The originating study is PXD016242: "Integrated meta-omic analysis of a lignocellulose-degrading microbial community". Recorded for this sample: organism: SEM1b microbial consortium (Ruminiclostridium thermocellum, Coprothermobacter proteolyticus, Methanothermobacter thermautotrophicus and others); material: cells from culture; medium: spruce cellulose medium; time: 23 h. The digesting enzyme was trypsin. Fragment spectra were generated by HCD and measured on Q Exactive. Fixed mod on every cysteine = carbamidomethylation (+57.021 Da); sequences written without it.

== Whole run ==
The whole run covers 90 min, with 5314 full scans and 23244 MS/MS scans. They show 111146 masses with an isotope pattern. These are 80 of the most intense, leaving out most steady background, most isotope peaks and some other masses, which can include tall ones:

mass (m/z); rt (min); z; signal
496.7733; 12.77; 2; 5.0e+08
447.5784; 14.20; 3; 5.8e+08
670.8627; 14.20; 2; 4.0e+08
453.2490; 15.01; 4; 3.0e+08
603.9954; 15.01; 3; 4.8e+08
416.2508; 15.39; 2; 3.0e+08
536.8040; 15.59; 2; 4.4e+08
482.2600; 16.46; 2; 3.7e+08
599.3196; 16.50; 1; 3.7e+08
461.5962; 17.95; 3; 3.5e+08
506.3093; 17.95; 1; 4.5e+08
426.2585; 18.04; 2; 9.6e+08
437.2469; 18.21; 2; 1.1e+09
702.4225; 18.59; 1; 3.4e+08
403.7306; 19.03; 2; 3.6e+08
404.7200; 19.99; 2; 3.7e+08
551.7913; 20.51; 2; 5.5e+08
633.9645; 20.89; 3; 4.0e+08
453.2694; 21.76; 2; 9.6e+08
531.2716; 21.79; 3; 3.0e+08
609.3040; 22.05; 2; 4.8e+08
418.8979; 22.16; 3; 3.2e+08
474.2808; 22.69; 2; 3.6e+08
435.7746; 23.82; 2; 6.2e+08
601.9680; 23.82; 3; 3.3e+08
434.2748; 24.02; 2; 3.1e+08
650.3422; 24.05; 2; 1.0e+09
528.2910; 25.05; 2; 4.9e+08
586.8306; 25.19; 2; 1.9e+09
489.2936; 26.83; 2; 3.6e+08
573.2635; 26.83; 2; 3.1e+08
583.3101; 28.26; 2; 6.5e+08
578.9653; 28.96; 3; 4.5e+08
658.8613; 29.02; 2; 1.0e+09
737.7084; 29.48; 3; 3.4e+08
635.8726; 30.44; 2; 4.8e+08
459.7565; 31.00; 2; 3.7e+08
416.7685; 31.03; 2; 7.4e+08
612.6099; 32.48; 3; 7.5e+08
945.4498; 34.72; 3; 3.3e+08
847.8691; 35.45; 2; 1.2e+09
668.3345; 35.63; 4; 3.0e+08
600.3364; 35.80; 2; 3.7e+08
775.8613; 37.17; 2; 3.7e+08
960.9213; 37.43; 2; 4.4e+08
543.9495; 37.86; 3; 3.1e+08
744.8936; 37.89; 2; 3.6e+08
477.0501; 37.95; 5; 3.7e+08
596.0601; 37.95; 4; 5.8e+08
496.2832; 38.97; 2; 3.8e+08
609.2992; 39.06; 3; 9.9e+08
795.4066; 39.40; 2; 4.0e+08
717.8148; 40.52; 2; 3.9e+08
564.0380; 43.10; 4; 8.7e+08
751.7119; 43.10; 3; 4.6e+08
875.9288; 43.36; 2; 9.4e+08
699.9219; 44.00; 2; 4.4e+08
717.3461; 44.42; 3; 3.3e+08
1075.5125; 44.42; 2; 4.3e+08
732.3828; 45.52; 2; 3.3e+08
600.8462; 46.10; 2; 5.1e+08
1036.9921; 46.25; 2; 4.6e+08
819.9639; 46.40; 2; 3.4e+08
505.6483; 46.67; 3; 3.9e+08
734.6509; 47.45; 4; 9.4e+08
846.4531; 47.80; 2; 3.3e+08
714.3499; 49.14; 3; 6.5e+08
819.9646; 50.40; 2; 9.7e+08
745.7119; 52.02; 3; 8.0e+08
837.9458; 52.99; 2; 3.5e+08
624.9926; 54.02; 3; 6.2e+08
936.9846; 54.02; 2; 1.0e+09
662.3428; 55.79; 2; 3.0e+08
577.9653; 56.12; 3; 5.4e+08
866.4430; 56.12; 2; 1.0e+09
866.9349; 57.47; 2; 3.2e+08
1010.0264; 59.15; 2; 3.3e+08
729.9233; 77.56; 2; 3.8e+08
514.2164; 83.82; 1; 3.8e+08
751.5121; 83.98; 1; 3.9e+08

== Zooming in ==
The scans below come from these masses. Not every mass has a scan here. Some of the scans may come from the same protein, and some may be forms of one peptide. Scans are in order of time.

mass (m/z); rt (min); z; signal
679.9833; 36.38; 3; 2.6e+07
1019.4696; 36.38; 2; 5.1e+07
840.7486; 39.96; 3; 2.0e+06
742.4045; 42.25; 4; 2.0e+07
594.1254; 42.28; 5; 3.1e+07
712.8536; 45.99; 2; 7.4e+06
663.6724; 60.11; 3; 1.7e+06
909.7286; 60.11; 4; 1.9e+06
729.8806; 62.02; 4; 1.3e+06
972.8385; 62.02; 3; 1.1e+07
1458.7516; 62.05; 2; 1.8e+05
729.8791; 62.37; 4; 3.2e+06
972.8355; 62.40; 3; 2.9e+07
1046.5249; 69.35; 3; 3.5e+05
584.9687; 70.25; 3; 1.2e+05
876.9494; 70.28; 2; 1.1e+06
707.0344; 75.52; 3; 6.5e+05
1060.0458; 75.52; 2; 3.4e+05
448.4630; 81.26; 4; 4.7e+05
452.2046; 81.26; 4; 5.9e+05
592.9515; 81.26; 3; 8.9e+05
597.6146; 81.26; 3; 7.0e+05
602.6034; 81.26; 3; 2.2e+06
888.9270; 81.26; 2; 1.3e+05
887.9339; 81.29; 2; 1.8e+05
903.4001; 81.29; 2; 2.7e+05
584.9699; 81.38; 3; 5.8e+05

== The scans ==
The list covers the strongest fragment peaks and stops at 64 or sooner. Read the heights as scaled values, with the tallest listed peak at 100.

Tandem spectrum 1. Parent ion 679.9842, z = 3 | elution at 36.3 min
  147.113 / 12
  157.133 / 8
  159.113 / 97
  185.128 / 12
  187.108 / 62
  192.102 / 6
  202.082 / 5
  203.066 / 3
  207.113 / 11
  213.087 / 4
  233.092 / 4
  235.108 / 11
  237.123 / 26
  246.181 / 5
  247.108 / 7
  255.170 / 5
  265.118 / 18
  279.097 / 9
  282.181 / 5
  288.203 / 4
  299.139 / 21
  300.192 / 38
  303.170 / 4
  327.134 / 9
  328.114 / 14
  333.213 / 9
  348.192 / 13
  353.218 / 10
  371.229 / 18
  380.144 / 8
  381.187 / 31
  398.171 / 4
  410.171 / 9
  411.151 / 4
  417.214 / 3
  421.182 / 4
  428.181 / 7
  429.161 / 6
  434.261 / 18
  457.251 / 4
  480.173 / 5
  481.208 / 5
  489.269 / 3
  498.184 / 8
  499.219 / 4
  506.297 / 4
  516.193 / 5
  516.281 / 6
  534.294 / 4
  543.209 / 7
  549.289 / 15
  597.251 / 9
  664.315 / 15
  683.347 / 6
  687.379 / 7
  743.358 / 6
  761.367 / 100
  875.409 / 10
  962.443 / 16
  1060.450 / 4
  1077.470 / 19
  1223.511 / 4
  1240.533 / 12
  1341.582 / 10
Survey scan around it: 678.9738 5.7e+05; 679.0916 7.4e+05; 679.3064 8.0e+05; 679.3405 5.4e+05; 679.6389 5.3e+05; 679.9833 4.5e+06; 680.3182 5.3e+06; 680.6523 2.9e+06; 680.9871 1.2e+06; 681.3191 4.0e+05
Hits:
* SVLAYYTYDSNPDDTSVK - 99%
Protein: Citrate synthase (Cthe_3027, A3DJU4, Acetivibrio thermocellus)
Marked peaks: 147.113 -> y1, 246.181 -> y2, 333.213 -> y3, 434.261 -> y4, 549.289 -> y5, 664.315 -> y6, 761.367 -> y7, 381.187 -> y7^2+, 875.409 -> y8, 962.443 -> y9, 1077.470 -> y10, 1240.533 -> y11, 1341.582 -> y12, 187.108 -> b2, 300.192 -> b3, 371.229 -> b4, 534.294 -> b5, 743.358 -> y7-H2O, 1060.450 -> y10-NH3, 1223.511 -> y11-NH3, 282.181 -> b3-H2O, 353.218 -> b4-H2O, 516.281 -> b5-H2O, 159.113 -> a2, 506.297 -> a5, 157.133 -> int(LA-CO), 185.128 -> int(LA), 202.082 -> int(SN), 203.066 -> int(DS), 207.113 -> int(AY-CO), 213.087 -> int(PD), 235.108 -> int(AY), 237.123 -> int(YT-CO), 247.108 -> int(YT-H2O), 265.118 -> int(YT), 279.097 -> int(YD), 299.139 -> int(YY-CO), 327.134 -> int(YY), 328.114 -> int(PDD), 348.192 -> int(LAY), 380.144 -> int(TYD), 398.171 -> int(AYY), 410.171 -> int(YYT-H2O), 428.181 -> int(YYT), 429.161 -> int(PDDT), 480.173 -> int(YDSN), 499.219 -> int(AYYT), 516.193 -> int(PDDTS), 543.209 -> int(YTYD)

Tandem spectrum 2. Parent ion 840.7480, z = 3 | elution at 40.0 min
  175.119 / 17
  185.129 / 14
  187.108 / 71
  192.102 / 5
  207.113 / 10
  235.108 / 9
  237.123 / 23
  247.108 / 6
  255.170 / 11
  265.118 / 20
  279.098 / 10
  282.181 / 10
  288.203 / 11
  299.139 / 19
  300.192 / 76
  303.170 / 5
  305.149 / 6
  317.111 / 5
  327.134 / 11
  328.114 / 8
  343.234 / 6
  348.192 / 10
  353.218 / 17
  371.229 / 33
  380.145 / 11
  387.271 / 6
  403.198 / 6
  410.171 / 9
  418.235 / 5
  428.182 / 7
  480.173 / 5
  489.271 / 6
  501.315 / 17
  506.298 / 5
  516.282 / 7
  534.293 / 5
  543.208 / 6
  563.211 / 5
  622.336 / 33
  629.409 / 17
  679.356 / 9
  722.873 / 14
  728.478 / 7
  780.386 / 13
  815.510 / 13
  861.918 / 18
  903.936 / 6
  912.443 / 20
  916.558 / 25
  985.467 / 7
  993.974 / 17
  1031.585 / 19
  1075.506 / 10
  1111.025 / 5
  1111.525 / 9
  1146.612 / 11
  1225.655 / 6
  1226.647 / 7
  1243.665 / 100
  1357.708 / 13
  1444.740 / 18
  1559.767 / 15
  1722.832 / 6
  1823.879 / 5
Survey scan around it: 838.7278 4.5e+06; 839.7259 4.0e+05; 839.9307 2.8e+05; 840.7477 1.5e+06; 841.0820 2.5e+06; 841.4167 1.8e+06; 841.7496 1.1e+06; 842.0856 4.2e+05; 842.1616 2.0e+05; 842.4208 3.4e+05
Relative to scan 1, the neutral mass is about 482.29 Da heavier. The peaks in common include that scan's b2, b3, b4 and b5. Shifted by that mass: that scan's y1 to 629.409 (y5 here), y2 to 728.478 (y6 here), y3 to 815.510 (y7 here), y4 to 916.558 (y8 here), y5 to 1031.585 (y9 here).
Hits:
* SVLAYYTYDSNPDDTSVKNVLR - 99%
Protein: Citrate synthase (Cthe_3027, A3DJU4, Acetivibrio thermocellus)
Marked peaks: 175.119 -> y1, 288.203 -> y2, 387.271 -> y3, 501.315 -> y4, 629.409 -> y5, 728.478 -> y6, 815.510 -> y7, 916.558 -> y8, 1031.585 -> y9, 1146.612 -> y10, 1243.665 -> y11, 622.336 -> y11^2+, 1357.708 -> y12, 679.356 -> y12^2+, 1444.740 -> y13, 722.873 -> y13^2+, 1559.767 -> y14, 780.386 -> y14^2+, 1722.832 -> y15, 861.918 -> y15^2+, 1823.879 -> y16, 912.443 -> y16^2+, 993.974 -> y17^2+, 1075.506 -> y18^2+, 1111.025 -> y19^2+, 187.108 -> b2, 300.192 -> b3, 371.229 -> b4, 534.293 -> b5, 1225.655 -> y11-H2O, 1226.647 -> y11-NH3, 903.936 -> y16-NH3^2+, 985.467 -> y17-NH3^2+, 282.181 -> b3-H2O, 353.218 -> b4-H2O, 516.282 -> b5-H2O, 343.234 -> a4, 506.298 -> a5, 185.129 -> int(LA), 207.113 -> int(AY-CO), 235.108 -> int(AY), 237.123 -> int(YT-CO), 247.108 -> int(YT-H2O), 265.118 -> int(YT), 279.098 -> int(YD), 299.139 -> int(YY-CO), 317.111 -> int(DSN), 327.134 -> int(YY), 328.114 -> int(PDD), 348.192 -> int(LAY), 380.145 -> int(TYD), 410.171 -> int(YYT-H2O), 428.182 -> int(YYT), 480.173 -> int(YDSN), 543.208 -> int(YTYD), 1111.525 -> y19^2+ isotope

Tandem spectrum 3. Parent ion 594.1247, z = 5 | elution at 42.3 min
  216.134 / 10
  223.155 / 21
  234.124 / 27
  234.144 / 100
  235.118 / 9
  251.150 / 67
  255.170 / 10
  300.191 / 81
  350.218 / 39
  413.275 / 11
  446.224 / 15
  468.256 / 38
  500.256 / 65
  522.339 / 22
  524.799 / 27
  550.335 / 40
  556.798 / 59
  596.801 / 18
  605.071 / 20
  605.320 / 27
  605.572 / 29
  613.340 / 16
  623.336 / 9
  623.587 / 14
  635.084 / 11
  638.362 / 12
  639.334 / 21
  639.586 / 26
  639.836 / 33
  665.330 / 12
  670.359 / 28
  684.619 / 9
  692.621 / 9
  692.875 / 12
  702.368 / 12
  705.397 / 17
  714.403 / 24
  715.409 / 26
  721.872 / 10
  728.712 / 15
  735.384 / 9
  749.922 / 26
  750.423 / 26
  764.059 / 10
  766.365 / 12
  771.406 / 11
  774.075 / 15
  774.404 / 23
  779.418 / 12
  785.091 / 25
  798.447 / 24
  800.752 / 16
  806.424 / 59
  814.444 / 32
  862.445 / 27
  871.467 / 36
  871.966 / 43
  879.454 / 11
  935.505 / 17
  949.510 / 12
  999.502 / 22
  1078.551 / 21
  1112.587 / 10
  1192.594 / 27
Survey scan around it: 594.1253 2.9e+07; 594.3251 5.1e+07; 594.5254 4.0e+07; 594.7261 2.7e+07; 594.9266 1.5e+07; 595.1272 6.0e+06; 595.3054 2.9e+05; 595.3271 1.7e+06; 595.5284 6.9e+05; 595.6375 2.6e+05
Hits:
* SLVIHPPRPELSTAENILHM(ox)LRPDSK - 99%
Protein: Citrate synthase (Cthe_3027, A3DJU4, Acetivibrio thermocellus)
Marked peaks: 234.144 -> y2, 446.224 -> y4, 715.409 -> y6, 862.445 -> y7, 999.502 -> y8, 500.256 -> y8^2+, 1112.587 -> y9, 556.798 -> y9^2+, 613.340 -> y10^2+, 670.359 -> y11^2+, 774.075 -> y20^3+, 806.424 -> y21^3+, 300.191 -> b3, 413.275 -> b4, 550.335 -> b5, 714.403 -> b13^2+, 749.922 -> b14^2+, 814.444 -> b15^2+, 871.467 -> b16^2+, 216.134 -> y2-H2O, 798.447 -> y7-CH4SO, 935.505 -> y8-CH4SO, 468.256 -> y8-CH4SO^2+, 524.799 -> y9-CH4SO^2+, 638.362 -> y11-CH4SO^2+, 705.397 -> b13-H2O^2+, 522.339 -> a5, 223.155 -> int(IH-CO), 235.118 -> int(HP), 251.150 -> int(IH), 350.218 -> int(VIH), 750.423 -> b14^2+ isotope, 774.404 -> y20^3+ isotope, 871.966 -> b16^2+ isotope

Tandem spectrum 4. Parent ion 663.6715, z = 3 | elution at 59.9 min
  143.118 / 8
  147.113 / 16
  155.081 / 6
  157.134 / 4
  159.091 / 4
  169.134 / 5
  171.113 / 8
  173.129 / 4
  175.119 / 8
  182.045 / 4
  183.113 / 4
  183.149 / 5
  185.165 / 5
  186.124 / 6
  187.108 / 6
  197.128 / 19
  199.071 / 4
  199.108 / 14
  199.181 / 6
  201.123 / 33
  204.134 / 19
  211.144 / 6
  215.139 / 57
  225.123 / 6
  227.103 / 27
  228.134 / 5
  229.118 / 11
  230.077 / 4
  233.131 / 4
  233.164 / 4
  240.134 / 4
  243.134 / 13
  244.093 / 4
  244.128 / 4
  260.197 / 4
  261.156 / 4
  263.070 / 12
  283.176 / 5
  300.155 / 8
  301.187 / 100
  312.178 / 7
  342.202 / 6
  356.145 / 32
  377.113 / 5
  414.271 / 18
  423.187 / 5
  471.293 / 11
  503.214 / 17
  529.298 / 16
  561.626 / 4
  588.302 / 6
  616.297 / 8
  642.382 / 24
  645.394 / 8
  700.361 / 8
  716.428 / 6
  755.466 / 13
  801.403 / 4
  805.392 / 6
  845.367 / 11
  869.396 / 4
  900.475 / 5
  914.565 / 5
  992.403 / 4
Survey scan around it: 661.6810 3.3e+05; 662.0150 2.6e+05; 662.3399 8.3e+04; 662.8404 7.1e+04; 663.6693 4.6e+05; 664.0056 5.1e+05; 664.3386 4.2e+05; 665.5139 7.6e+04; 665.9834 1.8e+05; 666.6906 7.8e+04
Hits:
* ELPEEFLNDM(ox)ILN(deam)LPGK - 95%
Protein: Citrate synthase (Cthe_3027, A3DJU4, Acetivibrio thermocellus)
Marked peaks: 147.113 -> y1, 204.134 -> y2, 301.187 -> y3, 414.271 -> y4, 529.298 -> y5, 642.382 -> y6, 755.466 -> y7, 243.134 -> b2, 186.124 -> y2-H2O, 187.108 -> y2-NH3, 283.176 -> y3-H2O, 225.123 -> b2-H2O, 215.139 -> a2, 155.081 -> int(PG), 183.149 -> int(LP-CO), 199.108 -> int(PE-CO), 201.123 -> int(LN(deam)-CO), 211.144 -> int(LP), 227.103 -> int(PE), 228.134 -> int(LN), 229.118 -> int(LN(deam)), 230.077 -> int(ND), 263.070 -> int(DM(ox)), 342.202 -> int(ILN(deam)), 356.145 -> int(PEE), 377.113 -> int(NDM(ox)), 503.214 -> int(PEEF), 616.297 -> int(PEEFL)

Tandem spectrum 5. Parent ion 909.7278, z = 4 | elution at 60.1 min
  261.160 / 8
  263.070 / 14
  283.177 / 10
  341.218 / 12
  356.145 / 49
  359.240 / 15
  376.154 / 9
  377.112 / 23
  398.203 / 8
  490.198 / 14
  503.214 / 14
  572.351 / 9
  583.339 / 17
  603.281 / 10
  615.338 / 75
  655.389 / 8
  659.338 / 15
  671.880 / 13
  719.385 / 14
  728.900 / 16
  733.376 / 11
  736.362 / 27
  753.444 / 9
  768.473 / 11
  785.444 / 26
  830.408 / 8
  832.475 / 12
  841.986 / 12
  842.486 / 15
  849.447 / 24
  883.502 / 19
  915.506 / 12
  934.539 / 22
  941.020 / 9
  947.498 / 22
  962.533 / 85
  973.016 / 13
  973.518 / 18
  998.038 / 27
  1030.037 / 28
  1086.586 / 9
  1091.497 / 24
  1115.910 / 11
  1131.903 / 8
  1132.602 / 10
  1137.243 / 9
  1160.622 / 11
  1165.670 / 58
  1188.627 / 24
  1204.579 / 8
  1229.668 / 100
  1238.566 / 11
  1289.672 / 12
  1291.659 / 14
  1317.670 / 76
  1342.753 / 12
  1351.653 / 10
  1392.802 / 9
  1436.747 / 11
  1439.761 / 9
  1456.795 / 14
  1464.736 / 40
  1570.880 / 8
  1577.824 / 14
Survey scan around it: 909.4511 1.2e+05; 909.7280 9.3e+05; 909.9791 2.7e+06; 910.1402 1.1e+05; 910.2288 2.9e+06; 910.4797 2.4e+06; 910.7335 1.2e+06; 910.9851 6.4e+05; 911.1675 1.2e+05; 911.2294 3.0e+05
Hits:
* LLSSYRELPEEFLNDM(ox)ILNLPGKDIM(ox)NVLAR - 99%
Protein: Citrate synthase (Cthe_3027, A3DJU4, Acetivibrio thermocellus)
Marked peaks: 359.240 -> y3, 572.351 -> y5, 719.385 -> y6, 832.475 -> y7, 947.498 -> y8, 1229.668 -> y11, 615.338 -> y11^2+, 1342.753 -> y12, 671.880 -> y12^2+, 1456.795 -> y13, 728.900 -> y13^2+, 785.444 -> y14^2+, 841.986 -> y15^2+, 915.506 -> y16^2+, 973.016 -> y17^2+, 1030.037 -> y18^2+, 1086.586 -> y19^2+, 1137.243 -> y29^3+, 849.447 -> b7, 962.533 -> b8, 1188.627 -> b10, 1317.670 -> b11, 659.338 -> b11^2+, 1464.736 -> b12, 1577.824 -> b13, 655.389 -> y6-CH4SO, 768.473 -> y7-CH4SO, 883.502 -> y8-CH4SO, 1165.670 -> y11-CH4SO, 583.339 -> y11-CH4SO^2+, 1392.802 -> y13-CH4SO, 1439.761 -> y13-NH3, 753.444 -> y14-CH4SO^2+, 941.020 -> y17-CH4SO^2+, 998.038 -> y18-CH4SO^2+, 934.539 -> a8, 1289.672 -> a11, 1436.747 -> a12, 261.160 -> int(FL), 263.070 -> int(DM(ox)), 283.177 -> int(PGK), 341.218 -> int(ILN), 356.145 -> int(PEE), 376.154 -> int(DM(ox)I), 377.112 -> int(NDM(ox)), 398.203 -> int(PGKD), 490.198 -> int(LNDM(ox)), 503.214 -> int(PEEF), 842.486 -> y15^2+ isotope, 973.518 -> y17^2+ isotope

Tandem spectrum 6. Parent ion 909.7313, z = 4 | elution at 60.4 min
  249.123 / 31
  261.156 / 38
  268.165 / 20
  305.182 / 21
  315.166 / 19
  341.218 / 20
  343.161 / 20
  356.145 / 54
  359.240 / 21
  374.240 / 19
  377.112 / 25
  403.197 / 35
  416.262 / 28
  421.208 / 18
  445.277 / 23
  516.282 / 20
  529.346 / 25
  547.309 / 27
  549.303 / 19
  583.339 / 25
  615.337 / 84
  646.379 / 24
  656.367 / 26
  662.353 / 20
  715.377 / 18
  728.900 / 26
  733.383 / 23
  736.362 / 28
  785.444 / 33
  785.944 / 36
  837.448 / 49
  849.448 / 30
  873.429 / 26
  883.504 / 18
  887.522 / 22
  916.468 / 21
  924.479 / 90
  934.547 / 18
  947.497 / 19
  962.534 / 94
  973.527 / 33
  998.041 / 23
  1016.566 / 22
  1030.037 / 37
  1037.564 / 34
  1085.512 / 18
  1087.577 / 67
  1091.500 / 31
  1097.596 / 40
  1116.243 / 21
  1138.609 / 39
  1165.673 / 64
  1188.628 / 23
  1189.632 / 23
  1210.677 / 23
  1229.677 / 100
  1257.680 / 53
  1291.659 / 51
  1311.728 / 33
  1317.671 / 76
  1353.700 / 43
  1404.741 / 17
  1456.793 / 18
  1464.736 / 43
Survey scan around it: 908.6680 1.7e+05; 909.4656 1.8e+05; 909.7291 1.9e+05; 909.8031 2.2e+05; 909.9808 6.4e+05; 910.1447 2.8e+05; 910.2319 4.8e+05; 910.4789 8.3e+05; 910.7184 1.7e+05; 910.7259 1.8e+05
The same precursor as scan 5 and at about the same time. Recurring here: scan 5's y3, y8, y11, y11^2+, y13, y13^2+, y14^2+ and y18^2+.
Hits:
* LLSSYRELPEEFLNDM(ox)ILNLPGKDIM(ox)NVLAR - 90%
Protein: Citrate synthase (Cthe_3027, A3DJU4, Acetivibrio thermocellus)
Marked peaks: 359.240 -> y3, 947.497 -> y8, 1229.677 -> y11, 615.337 -> y11^2+, 1456.793 -> y13, 728.900 -> y13^2+, 785.444 -> y14^2+, 1030.037 -> y18^2+, 849.448 -> b7, 962.534 -> b8, 1188.628 -> b10, 1317.671 -> b11, 1464.736 -> b12, 883.504 -> y8-CH4SO, 1165.673 -> y11-CH4SO, 583.339 -> y11-CH4SO^2+, 998.041 -> y18-CH4SO^2+, 268.165 -> int(LPG), 341.218 -> int(ILN), 343.161 -> int(LND), 356.145 -> int(PEE), 377.112 -> int(NDM(ox)), 785.944 -> y14^2+ isotope, 1189.632 -> b10 isotope

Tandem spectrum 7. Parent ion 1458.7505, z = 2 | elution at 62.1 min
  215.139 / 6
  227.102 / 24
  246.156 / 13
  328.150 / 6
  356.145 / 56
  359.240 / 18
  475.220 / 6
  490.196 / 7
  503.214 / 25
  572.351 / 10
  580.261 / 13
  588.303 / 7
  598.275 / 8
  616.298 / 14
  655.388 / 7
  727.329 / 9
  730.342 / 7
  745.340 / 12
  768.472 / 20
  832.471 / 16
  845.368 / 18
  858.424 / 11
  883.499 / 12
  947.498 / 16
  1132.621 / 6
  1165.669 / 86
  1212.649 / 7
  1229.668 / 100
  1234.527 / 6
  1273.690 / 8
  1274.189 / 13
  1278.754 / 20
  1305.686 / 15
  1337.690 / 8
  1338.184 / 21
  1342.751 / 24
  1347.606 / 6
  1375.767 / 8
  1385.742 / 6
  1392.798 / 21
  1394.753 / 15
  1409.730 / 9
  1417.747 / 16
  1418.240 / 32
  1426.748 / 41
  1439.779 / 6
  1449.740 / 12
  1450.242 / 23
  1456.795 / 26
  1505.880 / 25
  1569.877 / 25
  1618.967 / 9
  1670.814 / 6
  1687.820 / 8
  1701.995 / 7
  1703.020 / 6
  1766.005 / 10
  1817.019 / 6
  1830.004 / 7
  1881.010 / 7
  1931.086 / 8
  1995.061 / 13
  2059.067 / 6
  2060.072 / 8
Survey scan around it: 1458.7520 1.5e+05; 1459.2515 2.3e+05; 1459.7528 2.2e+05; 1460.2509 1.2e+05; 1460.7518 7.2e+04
Compared with scan 5, this peptide measures about 719.40 Da lighter. Shared peaks include scan 5's y3, y5, y7, y8, y11, y12 and y13. Moved by the same mass: that scan's b11 to 598.275 (b5 here), b12 to 745.340 (b6 here), b13 to 858.424 (b7 here).
Hits:
* ELPEEFLNDM(ox)ILNLPGKDIM(ox)NVLAR - 99%
Protein: Citrate synthase (Cthe_3027, A3DJU4, Acetivibrio thermocellus)
Marked peaks: 246.156 -> y2, 359.240 -> y3, 572.351 -> y5, 832.471 -> y7, 947.498 -> y8, 1132.621 -> y10, 1229.668 -> y11, 1342.751 -> y12, 1456.795 -> y13, 1569.877 -> y14, 1830.004 -> y16, 2059.067 -> y18, 1337.690 -> y23^2+, 598.275 -> b5, 745.340 -> b6, 858.424 -> b7, 1234.527 -> b10, 1347.606 -> b11, 1687.820 -> b14, 655.388 -> y6-CH4SO, 768.472 -> y7-CH4SO, 883.499 -> y8-CH4SO, 1165.669 -> y11-CH4SO, 1212.649 -> y11-NH3, 1278.754 -> y12-CH4SO, 1392.798 -> y13-CH4SO, 1439.779 -> y13-NH3, 1505.880 -> y14-CH4SO, 1618.967 -> y15-CH4SO, 1766.005 -> y16-CH4SO, 1995.061 -> y18-CH4SO, 1305.686 -> y23-CH4SO^2+, 580.261 -> b5-H2O, 727.329 -> b6-H2O, 215.139 -> a2, 1426.748 -> prec-CH4SO^2+, 1449.740 -> prec-H2O^2+, 1450.242 -> prec-NH3^2+, 356.145 -> int(PEE), 490.196 -> int(LNDM(ox)), 503.214 -> int(PEEF), 616.298 -> int(PEEFL), 730.342 -> int(PEEFLN), 1338.184 -> y23^2+ isotope, 2060.072 -> y18 isotope

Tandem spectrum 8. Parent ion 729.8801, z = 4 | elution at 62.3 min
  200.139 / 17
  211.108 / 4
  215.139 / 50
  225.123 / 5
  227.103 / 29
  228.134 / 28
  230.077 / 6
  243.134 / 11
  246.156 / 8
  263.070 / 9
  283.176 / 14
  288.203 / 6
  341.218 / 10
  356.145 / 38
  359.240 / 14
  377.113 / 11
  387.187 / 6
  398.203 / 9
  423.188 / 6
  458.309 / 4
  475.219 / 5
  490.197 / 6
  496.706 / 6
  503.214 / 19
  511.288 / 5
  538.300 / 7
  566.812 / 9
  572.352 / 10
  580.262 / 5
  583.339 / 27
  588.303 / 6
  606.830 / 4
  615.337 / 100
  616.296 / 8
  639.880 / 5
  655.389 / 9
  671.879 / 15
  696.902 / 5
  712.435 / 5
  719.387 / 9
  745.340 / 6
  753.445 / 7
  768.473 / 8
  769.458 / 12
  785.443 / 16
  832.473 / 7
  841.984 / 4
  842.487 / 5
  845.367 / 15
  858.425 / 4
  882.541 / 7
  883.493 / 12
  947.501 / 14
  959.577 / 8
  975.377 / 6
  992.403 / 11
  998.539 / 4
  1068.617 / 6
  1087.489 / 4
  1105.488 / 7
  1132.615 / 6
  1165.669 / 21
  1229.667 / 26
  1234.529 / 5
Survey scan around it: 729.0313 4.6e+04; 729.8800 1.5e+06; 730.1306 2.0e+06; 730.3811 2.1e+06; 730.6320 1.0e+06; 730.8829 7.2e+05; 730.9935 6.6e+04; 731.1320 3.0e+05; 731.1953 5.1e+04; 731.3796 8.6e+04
Same neutral mass as scan 7, in a different charge state and at about the same time. Shared peaks include scan 7's b10, y2, y3, y5, y7, y8, y10 and y11.
Hits:
* ELPEEFLNDM(ox)ILNLPGKDIM(ox)NVLAR - 99%
Protein: Citrate synthase (Cthe_3027, A3DJU4, Acetivibrio thermocellus)
Marked peaks: 246.156 -> y2, 359.240 -> y3, 458.309 -> y4, 572.352 -> y5, 719.387 -> y6, 832.473 -> y7, 947.501 -> y8, 538.300 -> y9^2+, 1132.615 -> y10, 566.812 -> y10^2+, 1229.667 -> y11, 615.337 -> y11^2+, 671.879 -> y12^2+, 785.443 -> y14^2+, 841.984 -> y15^2+, 243.134 -> b2, 745.340 -> b6, 858.425 -> b7, 1087.489 -> b9, 1234.529 -> b10, 655.389 -> y6-CH4SO, 768.473 -> y7-CH4SO, 1068.617 -> y10-CH4SO, 1165.669 -> y11-CH4SO, 583.339 -> y11-CH4SO^2+, 606.830 -> y11-NH3^2+, 639.880 -> y12-CH4SO^2+, 753.445 -> y14-CH4SO^2+, 225.123 -> b2-H2O, 580.262 -> b5-H2O, 215.139 -> a2, 200.139 -> int(LN-CO), 227.103 -> int(PE), 228.134 -> int(LN), 230.077 -> int(ND), 263.070 -> int(DM(ox)), 283.176 -> int(PGK), 341.218 -> int(ILN), 356.145 -> int(PEE), 377.113 -> int(NDM(ox)), 398.203 -> int(PGKD), 490.197 -> int(LNDM(ox)), 503.214 -> int(PEEF), 511.288 -> int(PGKDI), 616.296 -> int(PEEFL), 842.487 -> y15^2+ isotope

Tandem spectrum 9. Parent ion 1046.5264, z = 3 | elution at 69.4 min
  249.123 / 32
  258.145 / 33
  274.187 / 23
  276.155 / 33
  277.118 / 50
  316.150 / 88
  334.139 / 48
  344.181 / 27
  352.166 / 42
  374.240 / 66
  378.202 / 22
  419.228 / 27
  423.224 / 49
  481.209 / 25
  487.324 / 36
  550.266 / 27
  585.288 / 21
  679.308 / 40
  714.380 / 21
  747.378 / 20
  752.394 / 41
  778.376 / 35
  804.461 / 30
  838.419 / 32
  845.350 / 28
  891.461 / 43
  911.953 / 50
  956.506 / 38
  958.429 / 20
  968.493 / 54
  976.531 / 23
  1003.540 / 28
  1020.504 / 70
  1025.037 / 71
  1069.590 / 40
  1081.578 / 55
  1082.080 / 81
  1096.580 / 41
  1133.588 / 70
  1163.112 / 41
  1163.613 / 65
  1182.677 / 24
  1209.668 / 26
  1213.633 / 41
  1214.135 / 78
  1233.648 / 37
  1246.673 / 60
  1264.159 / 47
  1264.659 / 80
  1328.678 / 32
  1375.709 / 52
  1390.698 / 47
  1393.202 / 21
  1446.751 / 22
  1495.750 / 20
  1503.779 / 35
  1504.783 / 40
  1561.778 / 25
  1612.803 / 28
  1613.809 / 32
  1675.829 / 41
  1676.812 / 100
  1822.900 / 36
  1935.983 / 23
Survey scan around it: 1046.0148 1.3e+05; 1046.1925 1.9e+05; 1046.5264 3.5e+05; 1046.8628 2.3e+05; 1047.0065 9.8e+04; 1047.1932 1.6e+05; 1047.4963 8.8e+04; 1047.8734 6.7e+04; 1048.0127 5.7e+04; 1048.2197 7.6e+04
Hits:
* FGFEETTYLLLFGDLPTREQLNEFEK via the M+1 peak - 99%
Protein: Citrate synthase (Cthe_3027, A3DJU4, Acetivibrio thermocellus)
Marked peaks: 276.155 -> y2, 423.224 -> y3, 1390.698 -> y11, 1503.779 -> y12, 752.394 -> y12^2+, 1675.829 -> y14, 838.419 -> y14^2+, 1822.900 -> y15, 911.953 -> y15^2+, 1935.983 -> y16, 968.493 -> y16^2+, 1025.037 -> y17^2+, 1081.578 -> y18^2+, 1163.112 -> y19^2+, 1213.633 -> y20^2+, 1264.159 -> y21^2+, 1328.678 -> y22^2+, 1393.202 -> y23^2+, 352.166 -> b3, 481.209 -> b4, 258.145 -> y2-H2O, 334.139 -> int(GFE), 378.202 -> int(TYL), 1082.080 -> y18^2+ isotope, 1163.613 -> y19^2+ isotope, 1214.135 -> y20^2+ isotope, 1264.659 -> y21^2+ isotope, 1504.783 -> y12 isotope

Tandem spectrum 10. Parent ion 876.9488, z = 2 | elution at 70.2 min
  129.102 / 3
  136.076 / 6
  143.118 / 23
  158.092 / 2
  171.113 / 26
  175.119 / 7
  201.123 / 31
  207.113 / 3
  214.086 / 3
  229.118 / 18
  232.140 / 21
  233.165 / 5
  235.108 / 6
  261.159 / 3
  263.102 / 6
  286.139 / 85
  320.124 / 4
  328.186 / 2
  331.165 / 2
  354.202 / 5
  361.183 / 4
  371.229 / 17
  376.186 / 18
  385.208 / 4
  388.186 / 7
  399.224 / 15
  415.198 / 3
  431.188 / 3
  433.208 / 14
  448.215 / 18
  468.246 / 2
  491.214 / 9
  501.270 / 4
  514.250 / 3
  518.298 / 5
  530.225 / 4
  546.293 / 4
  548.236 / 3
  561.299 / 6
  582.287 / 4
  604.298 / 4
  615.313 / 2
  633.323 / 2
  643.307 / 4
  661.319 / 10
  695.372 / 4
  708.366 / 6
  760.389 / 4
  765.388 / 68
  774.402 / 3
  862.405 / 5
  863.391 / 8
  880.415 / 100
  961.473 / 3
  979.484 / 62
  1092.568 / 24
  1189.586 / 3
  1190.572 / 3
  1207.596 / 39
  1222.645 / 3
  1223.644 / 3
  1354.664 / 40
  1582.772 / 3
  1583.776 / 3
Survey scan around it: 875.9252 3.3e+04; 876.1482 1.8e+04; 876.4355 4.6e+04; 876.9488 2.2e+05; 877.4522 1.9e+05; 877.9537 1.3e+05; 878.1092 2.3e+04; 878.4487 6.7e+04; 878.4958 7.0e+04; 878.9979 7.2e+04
Hits:
* GIDIFDLVDGFISEGR - 99%
Protein: Citrate synthase (Cthe_3027, A3DJU4, Acetivibrio thermocellus)
Marked peaks: 175.119 -> y1, 232.140 -> y2, 361.183 -> y3, 448.215 -> y4, 561.299 -> y5, 708.366 -> y6, 765.388 -> y7, 880.415 -> y8, 979.484 -> y9, 1092.568 -> y10, 1207.596 -> y11, 604.298 -> y11^2+, 1354.664 -> y12, 1582.772 -> y14, 171.113 -> b2, 286.139 -> b3, 399.224 -> b4, 546.293 -> b5, 661.319 -> b6, 774.402 -> b7, 158.092 -> y1-NH3, 431.188 -> y4-NH3, 862.405 -> y8-H2O, 863.391 -> y8-NH3, 961.473 -> y9-H2O, 1189.586 -> y11-H2O, 1190.572 -> y11-NH3, 643.307 -> b6-H2O, 143.118 -> a2, 371.229 -> a4, 518.298 -> a5, 633.323 -> a6, 201.123 -> int(IS), 229.118 -> int(ID), 233.165 -> int(IF-CO), 235.108 -> int(FD-CO), 261.159 -> int(IF), 263.102 -> int(FD), 320.124 -> int(DGF), 328.186 -> int(DLV), 376.186 -> int(DIF), 385.208 -> int(LVDG), 433.208 -> int(DGFI), 491.214 -> int(DIFD), 1583.776 -> y14 isotope

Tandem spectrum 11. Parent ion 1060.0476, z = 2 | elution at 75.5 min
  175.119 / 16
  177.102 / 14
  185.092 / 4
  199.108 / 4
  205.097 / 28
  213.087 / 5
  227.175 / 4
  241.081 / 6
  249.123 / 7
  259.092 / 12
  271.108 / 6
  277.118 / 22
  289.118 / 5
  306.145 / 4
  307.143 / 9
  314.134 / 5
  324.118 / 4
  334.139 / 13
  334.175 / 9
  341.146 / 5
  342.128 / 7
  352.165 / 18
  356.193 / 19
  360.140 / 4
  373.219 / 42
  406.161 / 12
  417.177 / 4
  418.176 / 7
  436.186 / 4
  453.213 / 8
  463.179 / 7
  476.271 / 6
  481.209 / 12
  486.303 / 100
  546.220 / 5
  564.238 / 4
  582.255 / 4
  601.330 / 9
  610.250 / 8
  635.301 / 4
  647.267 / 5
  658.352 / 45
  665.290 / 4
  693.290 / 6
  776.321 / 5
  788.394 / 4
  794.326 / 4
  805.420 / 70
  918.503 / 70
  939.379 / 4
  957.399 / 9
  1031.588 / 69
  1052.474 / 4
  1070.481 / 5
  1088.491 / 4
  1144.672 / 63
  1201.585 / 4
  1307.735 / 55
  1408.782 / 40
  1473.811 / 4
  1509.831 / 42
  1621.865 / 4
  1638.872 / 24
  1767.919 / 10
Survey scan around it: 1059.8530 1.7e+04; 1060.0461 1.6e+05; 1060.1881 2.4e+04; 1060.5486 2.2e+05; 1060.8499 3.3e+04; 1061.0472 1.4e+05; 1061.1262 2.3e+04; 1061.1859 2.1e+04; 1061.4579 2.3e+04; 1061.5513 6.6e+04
Hits:
* FGFEETTYLLLFGDLPTR - 99%
Protein: Citrate synthase (Cthe_3027, A3DJU4, Acetivibrio thermocellus)
Marked peaks: 175.119 -> y1, 373.219 -> y3, 486.303 -> y4, 601.330 -> y5, 658.352 -> y6, 805.420 -> y7, 918.503 -> y8, 1031.588 -> y9, 1144.672 -> y10, 1307.735 -> y11, 1408.782 -> y12, 1509.831 -> y13, 1638.872 -> y14, 1767.919 -> y15, 205.097 -> b2, 352.165 -> b3, 481.209 -> b4, 610.250 -> b5, 1088.491 -> b9, 1201.585 -> b10, 356.193 -> y3-NH3, 788.394 -> y7-NH3, 693.290 -> b6-H2O, 957.399 -> b8-H2O, 1070.481 -> b9-H2O, 177.102 -> a2, 453.213 -> a4, 582.255 -> a5, 199.108 -> int(PT), 227.175 -> int(LL), 241.081 -> int(EE-H2O), 249.123 -> int(FE-CO), 259.092 -> int(EE), 277.118 -> int(FE), 334.139 -> int(GFE), 342.128 -> int(EET-H2O), 360.140 -> int(EET), 406.161 -> int(FEE), 463.179 -> int(GFEE)

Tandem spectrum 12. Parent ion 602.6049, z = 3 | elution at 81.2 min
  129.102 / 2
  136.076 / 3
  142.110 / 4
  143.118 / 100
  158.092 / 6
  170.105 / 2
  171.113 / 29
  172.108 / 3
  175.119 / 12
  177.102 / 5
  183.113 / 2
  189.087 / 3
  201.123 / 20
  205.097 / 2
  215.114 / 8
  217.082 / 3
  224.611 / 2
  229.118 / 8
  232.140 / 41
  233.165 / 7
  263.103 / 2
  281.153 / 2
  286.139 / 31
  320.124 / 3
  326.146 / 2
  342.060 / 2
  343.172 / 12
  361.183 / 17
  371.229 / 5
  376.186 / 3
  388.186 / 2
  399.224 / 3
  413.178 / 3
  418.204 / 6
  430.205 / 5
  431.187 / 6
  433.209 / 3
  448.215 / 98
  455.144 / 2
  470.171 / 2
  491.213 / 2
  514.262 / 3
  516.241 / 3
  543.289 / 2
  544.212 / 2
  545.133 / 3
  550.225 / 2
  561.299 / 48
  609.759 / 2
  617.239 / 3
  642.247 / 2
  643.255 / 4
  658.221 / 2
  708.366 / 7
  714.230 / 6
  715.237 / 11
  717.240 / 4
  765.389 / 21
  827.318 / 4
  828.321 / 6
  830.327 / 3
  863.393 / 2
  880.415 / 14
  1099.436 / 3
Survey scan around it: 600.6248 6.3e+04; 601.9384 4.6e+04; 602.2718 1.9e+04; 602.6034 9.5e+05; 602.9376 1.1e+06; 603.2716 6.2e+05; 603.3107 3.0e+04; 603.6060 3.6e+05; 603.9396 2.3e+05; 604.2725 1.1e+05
Relative to scan 10, the neutral mass is about 52.91 Da heavier. Recurring here: that scan's y1, y2, y3, y4, y5, y6, y7 and y8. Shifted by that mass: scan 10's b6 to 714.230, b7 to 827.318.
Hits:
* GIDIFDLVDGFISEGR with an iron(III) ion in place of three protons (+52.911 Da); the site is not settled - 90%
Protein: Citrate synthase (Cthe_3027, A3DJU4, Acetivibrio thermocellus)
Marked peaks: 175.119 -> y1, 232.140 -> y2, 361.183 -> y3, 448.215 -> y4, 224.611 -> y4^2+, 561.299 -> y5, 281.153 -> y5^2+, 708.366 -> y6, 765.389 -> y7, 880.415 -> y8, 171.113 -> b2, 286.139 -> b3, 399.224 -> b4, 714.230 -> b6, 827.318 -> b7, 158.092 -> y1-NH3, 215.114 -> y2-NH3, 343.172 -> y3-H2O, 430.205 -> y4-H2O, 431.187 -> y4-NH3, 543.289 -> y5-H2O, 863.393 -> y8-NH3, 143.118 -> a2, 371.229 -> a4, 177.102 -> int(GF-CO), 183.113 -> int(IS-H2O), 189.087 -> int(SE-CO), 201.123 -> int(IS), 205.097 -> int(GF), 217.082 -> int(SE), 229.118 -> int(ID), 320.124 -> int(DGF), 376.186 -> int(DIF), 433.209 -> int(DGFI)

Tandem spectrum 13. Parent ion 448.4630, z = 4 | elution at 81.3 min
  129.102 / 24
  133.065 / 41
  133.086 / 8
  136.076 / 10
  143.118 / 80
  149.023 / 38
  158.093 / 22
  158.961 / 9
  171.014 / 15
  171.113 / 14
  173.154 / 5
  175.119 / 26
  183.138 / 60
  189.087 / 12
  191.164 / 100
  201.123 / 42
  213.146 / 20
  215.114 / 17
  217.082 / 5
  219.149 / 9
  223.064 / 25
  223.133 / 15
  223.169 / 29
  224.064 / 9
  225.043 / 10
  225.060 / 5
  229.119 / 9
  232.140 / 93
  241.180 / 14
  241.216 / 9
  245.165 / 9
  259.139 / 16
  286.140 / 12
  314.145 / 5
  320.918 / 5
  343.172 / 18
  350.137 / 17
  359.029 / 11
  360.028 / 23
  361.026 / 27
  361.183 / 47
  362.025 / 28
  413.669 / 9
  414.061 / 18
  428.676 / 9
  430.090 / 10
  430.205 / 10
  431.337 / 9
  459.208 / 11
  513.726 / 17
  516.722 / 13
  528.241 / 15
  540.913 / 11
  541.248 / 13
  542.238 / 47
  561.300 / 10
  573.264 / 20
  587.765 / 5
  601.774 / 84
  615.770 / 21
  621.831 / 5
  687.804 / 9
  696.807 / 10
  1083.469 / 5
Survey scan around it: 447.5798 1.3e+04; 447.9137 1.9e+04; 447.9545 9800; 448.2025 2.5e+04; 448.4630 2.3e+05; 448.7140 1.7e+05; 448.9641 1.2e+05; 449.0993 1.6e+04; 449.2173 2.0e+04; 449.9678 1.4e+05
Relative to scan 10, this peptide measures about 37.94 Da heavier. Recurring here: that scan's b2, b3, y1, y2, y3 and y5.
Hits:
* GIDIFDLVDGFISEGR plus a calcium ion in place of two protons (+37.947 Da), site not determined - 90%
Protein: Citrate synthase (Cthe_3027, A3DJU4, Acetivibrio thermocellus)
Marked peaks: 175.119 -> y1, 232.140 -> y2, 361.183 -> y3, 561.300 -> y5, 696.807 -> y12^2+, 171.113 -> b2, 286.140 -> b3, 1083.469 -> b10, 158.093 -> y1-NH3, 215.114 -> y2-NH3, 343.172 -> y3-H2O, 430.205 -> y4-H2O, 687.804 -> y12-H2O^2+, 143.118 -> a2

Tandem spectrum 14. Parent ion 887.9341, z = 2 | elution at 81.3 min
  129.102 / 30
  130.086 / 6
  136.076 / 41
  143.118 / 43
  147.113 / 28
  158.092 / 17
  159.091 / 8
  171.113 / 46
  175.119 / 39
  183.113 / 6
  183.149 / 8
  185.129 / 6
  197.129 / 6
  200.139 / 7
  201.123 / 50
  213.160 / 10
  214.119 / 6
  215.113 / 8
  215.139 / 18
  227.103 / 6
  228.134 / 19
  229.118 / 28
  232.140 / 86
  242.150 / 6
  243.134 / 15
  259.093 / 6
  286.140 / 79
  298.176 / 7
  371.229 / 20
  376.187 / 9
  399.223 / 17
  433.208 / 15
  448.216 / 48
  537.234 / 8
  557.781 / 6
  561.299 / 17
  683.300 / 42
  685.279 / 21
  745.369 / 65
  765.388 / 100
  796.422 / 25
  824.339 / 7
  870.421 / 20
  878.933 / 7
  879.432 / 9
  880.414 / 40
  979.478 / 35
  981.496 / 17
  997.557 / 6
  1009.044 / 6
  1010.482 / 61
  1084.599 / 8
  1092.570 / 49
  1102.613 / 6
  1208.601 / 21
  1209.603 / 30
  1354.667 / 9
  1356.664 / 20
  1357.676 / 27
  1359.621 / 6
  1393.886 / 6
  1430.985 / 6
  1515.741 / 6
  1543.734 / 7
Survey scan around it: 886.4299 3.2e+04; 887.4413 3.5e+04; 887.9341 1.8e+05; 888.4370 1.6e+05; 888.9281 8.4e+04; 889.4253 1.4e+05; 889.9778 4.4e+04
Hits: no reliable match

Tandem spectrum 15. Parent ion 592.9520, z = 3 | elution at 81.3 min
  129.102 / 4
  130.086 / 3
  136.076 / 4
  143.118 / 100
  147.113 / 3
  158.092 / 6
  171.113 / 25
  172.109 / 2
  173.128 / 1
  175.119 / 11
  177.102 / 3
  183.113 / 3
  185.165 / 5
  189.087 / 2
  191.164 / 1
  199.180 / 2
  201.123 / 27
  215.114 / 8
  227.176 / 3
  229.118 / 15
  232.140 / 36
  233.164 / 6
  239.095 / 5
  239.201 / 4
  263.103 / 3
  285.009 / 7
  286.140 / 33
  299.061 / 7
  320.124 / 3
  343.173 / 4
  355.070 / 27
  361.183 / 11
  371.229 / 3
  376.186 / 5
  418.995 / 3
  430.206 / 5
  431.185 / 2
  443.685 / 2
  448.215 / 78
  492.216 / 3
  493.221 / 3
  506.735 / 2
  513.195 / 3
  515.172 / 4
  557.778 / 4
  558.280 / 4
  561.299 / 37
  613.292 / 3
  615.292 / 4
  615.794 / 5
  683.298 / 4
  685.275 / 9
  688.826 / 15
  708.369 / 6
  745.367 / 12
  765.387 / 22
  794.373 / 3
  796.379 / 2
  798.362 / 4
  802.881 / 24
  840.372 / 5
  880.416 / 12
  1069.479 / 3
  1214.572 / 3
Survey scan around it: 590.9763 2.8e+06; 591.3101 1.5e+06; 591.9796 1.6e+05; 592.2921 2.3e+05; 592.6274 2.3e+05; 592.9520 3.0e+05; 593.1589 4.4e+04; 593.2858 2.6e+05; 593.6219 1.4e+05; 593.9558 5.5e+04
Against scan 10, this peptide measures about 23.95 Da heavier. Shared peaks include scan 10's y1, y2, y3, y4, y5, y6, y7 and y8. Shifted by that mass: scan 10's b6 to 685.275, b7 to 798.362.
Hits:
* GIDIFDLVDGFISEGR with an aluminium ion in place of three protons (+23.958 Da) (unlocalised) - 90%
Protein: Citrate synthase (Cthe_3027, A3DJU4, Acetivibrio thermocellus)
Marked peaks: 175.119 -> y1, 232.140 -> y2, 361.183 -> y3, 448.215 -> y4, 561.299 -> y5, 708.369 -> y6, 765.387 -> y7, 880.416 -> y8, 171.113 -> b2, 286.140 -> b3, 685.275 -> b6, 798.362 -> b7, 1069.479 -> b10, 158.092 -> y1-NH3, 215.114 -> y2-NH3, 343.173 -> y3-H2O, 430.206 -> y4-H2O, 431.185 -> y4-NH3, 143.118 -> a2, 173.128 -> int(IS-CO), 183.113 -> int(IS-H2O), 201.123 -> int(IS), 229.118 -> int(ID), 320.124 -> int(DGF), 376.186 -> int(DIF), 515.172 -> int(DIFD(al))

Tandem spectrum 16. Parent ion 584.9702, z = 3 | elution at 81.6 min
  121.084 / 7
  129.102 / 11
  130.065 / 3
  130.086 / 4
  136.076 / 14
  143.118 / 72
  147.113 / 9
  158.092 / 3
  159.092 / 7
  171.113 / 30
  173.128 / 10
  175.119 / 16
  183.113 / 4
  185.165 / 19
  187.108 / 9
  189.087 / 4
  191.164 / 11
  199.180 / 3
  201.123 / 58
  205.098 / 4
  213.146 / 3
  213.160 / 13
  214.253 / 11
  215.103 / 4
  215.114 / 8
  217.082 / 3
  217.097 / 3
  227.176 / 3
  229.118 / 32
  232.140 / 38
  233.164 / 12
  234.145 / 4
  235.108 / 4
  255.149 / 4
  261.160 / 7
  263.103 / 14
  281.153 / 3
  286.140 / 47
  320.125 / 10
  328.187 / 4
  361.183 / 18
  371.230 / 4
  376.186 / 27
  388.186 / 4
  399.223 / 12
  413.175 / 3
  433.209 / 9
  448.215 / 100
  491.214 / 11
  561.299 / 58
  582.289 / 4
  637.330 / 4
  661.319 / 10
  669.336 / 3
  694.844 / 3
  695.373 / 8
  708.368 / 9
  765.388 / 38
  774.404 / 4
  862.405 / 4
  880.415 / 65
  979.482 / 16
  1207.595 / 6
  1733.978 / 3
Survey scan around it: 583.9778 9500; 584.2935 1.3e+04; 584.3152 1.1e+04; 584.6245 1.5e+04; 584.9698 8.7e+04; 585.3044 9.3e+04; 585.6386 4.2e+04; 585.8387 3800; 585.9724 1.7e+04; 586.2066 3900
The same neutral mass as scan 10, at another charge, but 11 min later. Recurring here: that scan's y3, y4, y5, y6, y7, y8, y9 and y11.
Hits:
* GIDIFDLVDGFISEGR - 90%
Protein: Citrate synthase (Cthe_3027, A3DJU4, Acetivibrio thermocellus)
Marked peaks: 175.119 -> y1, 232.140 -> y2, 361.183 -> y3, 448.215 -> y4, 561.299 -> y5, 281.153 -> y5^2+, 708.368 -> y6, 765.388 -> y7, 880.415 -> y8, 979.482 -> y9, 1207.595 -> y11, 171.113 -> b2, 286.140 -> b3, 399.223 -> b4, 661.319 -> b6, 774.404 -> b7, 158.092 -> y1-NH3, 215.114 -> y2-NH3, 862.405 -> y8-H2O, 143.118 -> a2, 371.230 -> a4, 173.128 -> int(IS-CO), 183.113 -> int(IS-H2O), 185.165 -> int(LV-CO), 187.108 -> int(VD-CO), 189.087 -> int(SE-CO), 201.123 -> int(IS), 205.098 -> int(GF), 213.160 -> int(LV), 215.103 -> int(VD), 217.082 -> int(SE), 229.118 -> int(ID), 233.164 -> int(IF-CO), 235.108 -> int(FD-CO), 261.160 -> int(IF), 263.103 -> int(FD), 320.125 -> int(DGF), 328.187 -> int(DLV), 376.186 -> int(DIF), 433.209 -> int(DGFI), 491.214 -> int(DIFD)

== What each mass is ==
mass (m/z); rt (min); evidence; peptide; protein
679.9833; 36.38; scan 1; SVLAYYTYDSNPDDTSVK; Citrate synthase (A3DJU4)
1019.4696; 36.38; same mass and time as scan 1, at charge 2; SVLAYYTYDSNPDDTSVK; Citrate synthase (A3DJU4)
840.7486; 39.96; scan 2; SVLAYYTYDSNPDDTSVKNVLR; Citrate synthase (A3DJU4)
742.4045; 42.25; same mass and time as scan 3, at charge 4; SLVIHPPRPELSTAENILHM(ox)LRPDSK; Citrate synthase (A3DJU4)
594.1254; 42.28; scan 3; SLVIHPPRPELSTAENILHM(ox)LRPDSK; Citrate synthase (A3DJU4)
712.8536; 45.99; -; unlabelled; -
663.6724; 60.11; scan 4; ELPEEFLNDM(ox)ILN(deam)LPGK; Citrate synthase (A3DJU4)
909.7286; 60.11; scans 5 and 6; LLSSYRELPEEFLNDM(ox)ILNLPGKDIM(ox)NVLAR; Citrate synthase (A3DJU4)
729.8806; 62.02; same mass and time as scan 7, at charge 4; ELPEEFLNDM(ox)ILNLPGKDIM(ox)NVLAR; Citrate synthase (A3DJU4)
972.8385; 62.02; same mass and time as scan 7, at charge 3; ELPEEFLNDM(ox)ILNLPGKDIM(ox)NVLAR; Citrate synthase (A3DJU4)
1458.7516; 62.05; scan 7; ELPEEFLNDM(ox)ILNLPGKDIM(ox)NVLAR; Citrate synthase (A3DJU4)
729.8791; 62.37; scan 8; ELPEEFLNDM(ox)ILNLPGKDIM(ox)NVLAR; Citrate synthase (A3DJU4)
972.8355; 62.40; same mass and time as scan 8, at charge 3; ELPEEFLNDM(ox)ILNLPGKDIM(ox)NVLAR; Citrate synthase (A3DJU4)
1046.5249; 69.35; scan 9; FGFEETTYLLLFGDLPTREQLNEFEK via the M+1 peak; Citrate synthase (A3DJU4)
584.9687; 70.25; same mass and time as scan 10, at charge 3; GIDIFDLVDGFISEGR; Citrate synthase (A3DJU4)
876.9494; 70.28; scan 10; GIDIFDLVDGFISEGR; Citrate synthase (A3DJU4)
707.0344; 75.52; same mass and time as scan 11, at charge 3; FGFEETTYLLLFGDLPTR; Citrate synthase (A3DJU4)
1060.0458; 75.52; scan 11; FGFEETTYLLLFGDLPTR; Citrate synthase (A3DJU4)
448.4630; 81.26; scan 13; GIDIFDLVDGFISEGR, carrying a calcium ion in place of two protons (+37.947 Da) at an undetermined site; Citrate synthase (A3DJU4)
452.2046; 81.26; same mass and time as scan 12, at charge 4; GIDIFDLVDGFISEGR plus an iron(III) ion in place of three protons (+52.911 Da), site not determined; Citrate synthase (A3DJU4)
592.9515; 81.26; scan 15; GIDIFDLVDGFISEGR with an aluminium ion in place of three protons (+23.958 Da) (unlocalised); Citrate synthase (A3DJU4)
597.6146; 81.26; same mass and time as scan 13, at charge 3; GIDIFDLVDGFISEGR with a calcium ion in place of two protons (+37.947 Da); the site is not settled; Citrate synthase (A3DJU4)
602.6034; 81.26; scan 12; GIDIFDLVDGFISEGR + an iron(III) ion in place of three protons (+52.911 Da) (site open); Citrate synthase (A3DJU4)
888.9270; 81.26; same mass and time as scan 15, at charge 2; GIDIFDLVDGFISEGR + an aluminium ion in place of three protons (+23.958 Da) (site open); Citrate synthase (A3DJU4)
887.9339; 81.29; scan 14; unlabelled; -
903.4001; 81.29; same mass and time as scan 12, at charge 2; GIDIFDLVDGFISEGR, carrying an iron(III) ion in place of three protons (+52.911 Da) at an undetermined site; Citrate synthase (A3DJU4)
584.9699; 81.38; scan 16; GIDIFDLVDGFISEGR; Citrate synthase (A3DJU4)

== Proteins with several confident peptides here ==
- Scans 1, 2, 3, 4, 5, 6, 7, 8, 9, 10, 11, 12, 13, 15 and 16: 9 peptides of Citrate synthase (Cthe_3027, A3DJU4, Acetivibrio thermocellus). These scans cover residues 80-174 and 202-227 of its 456 residues.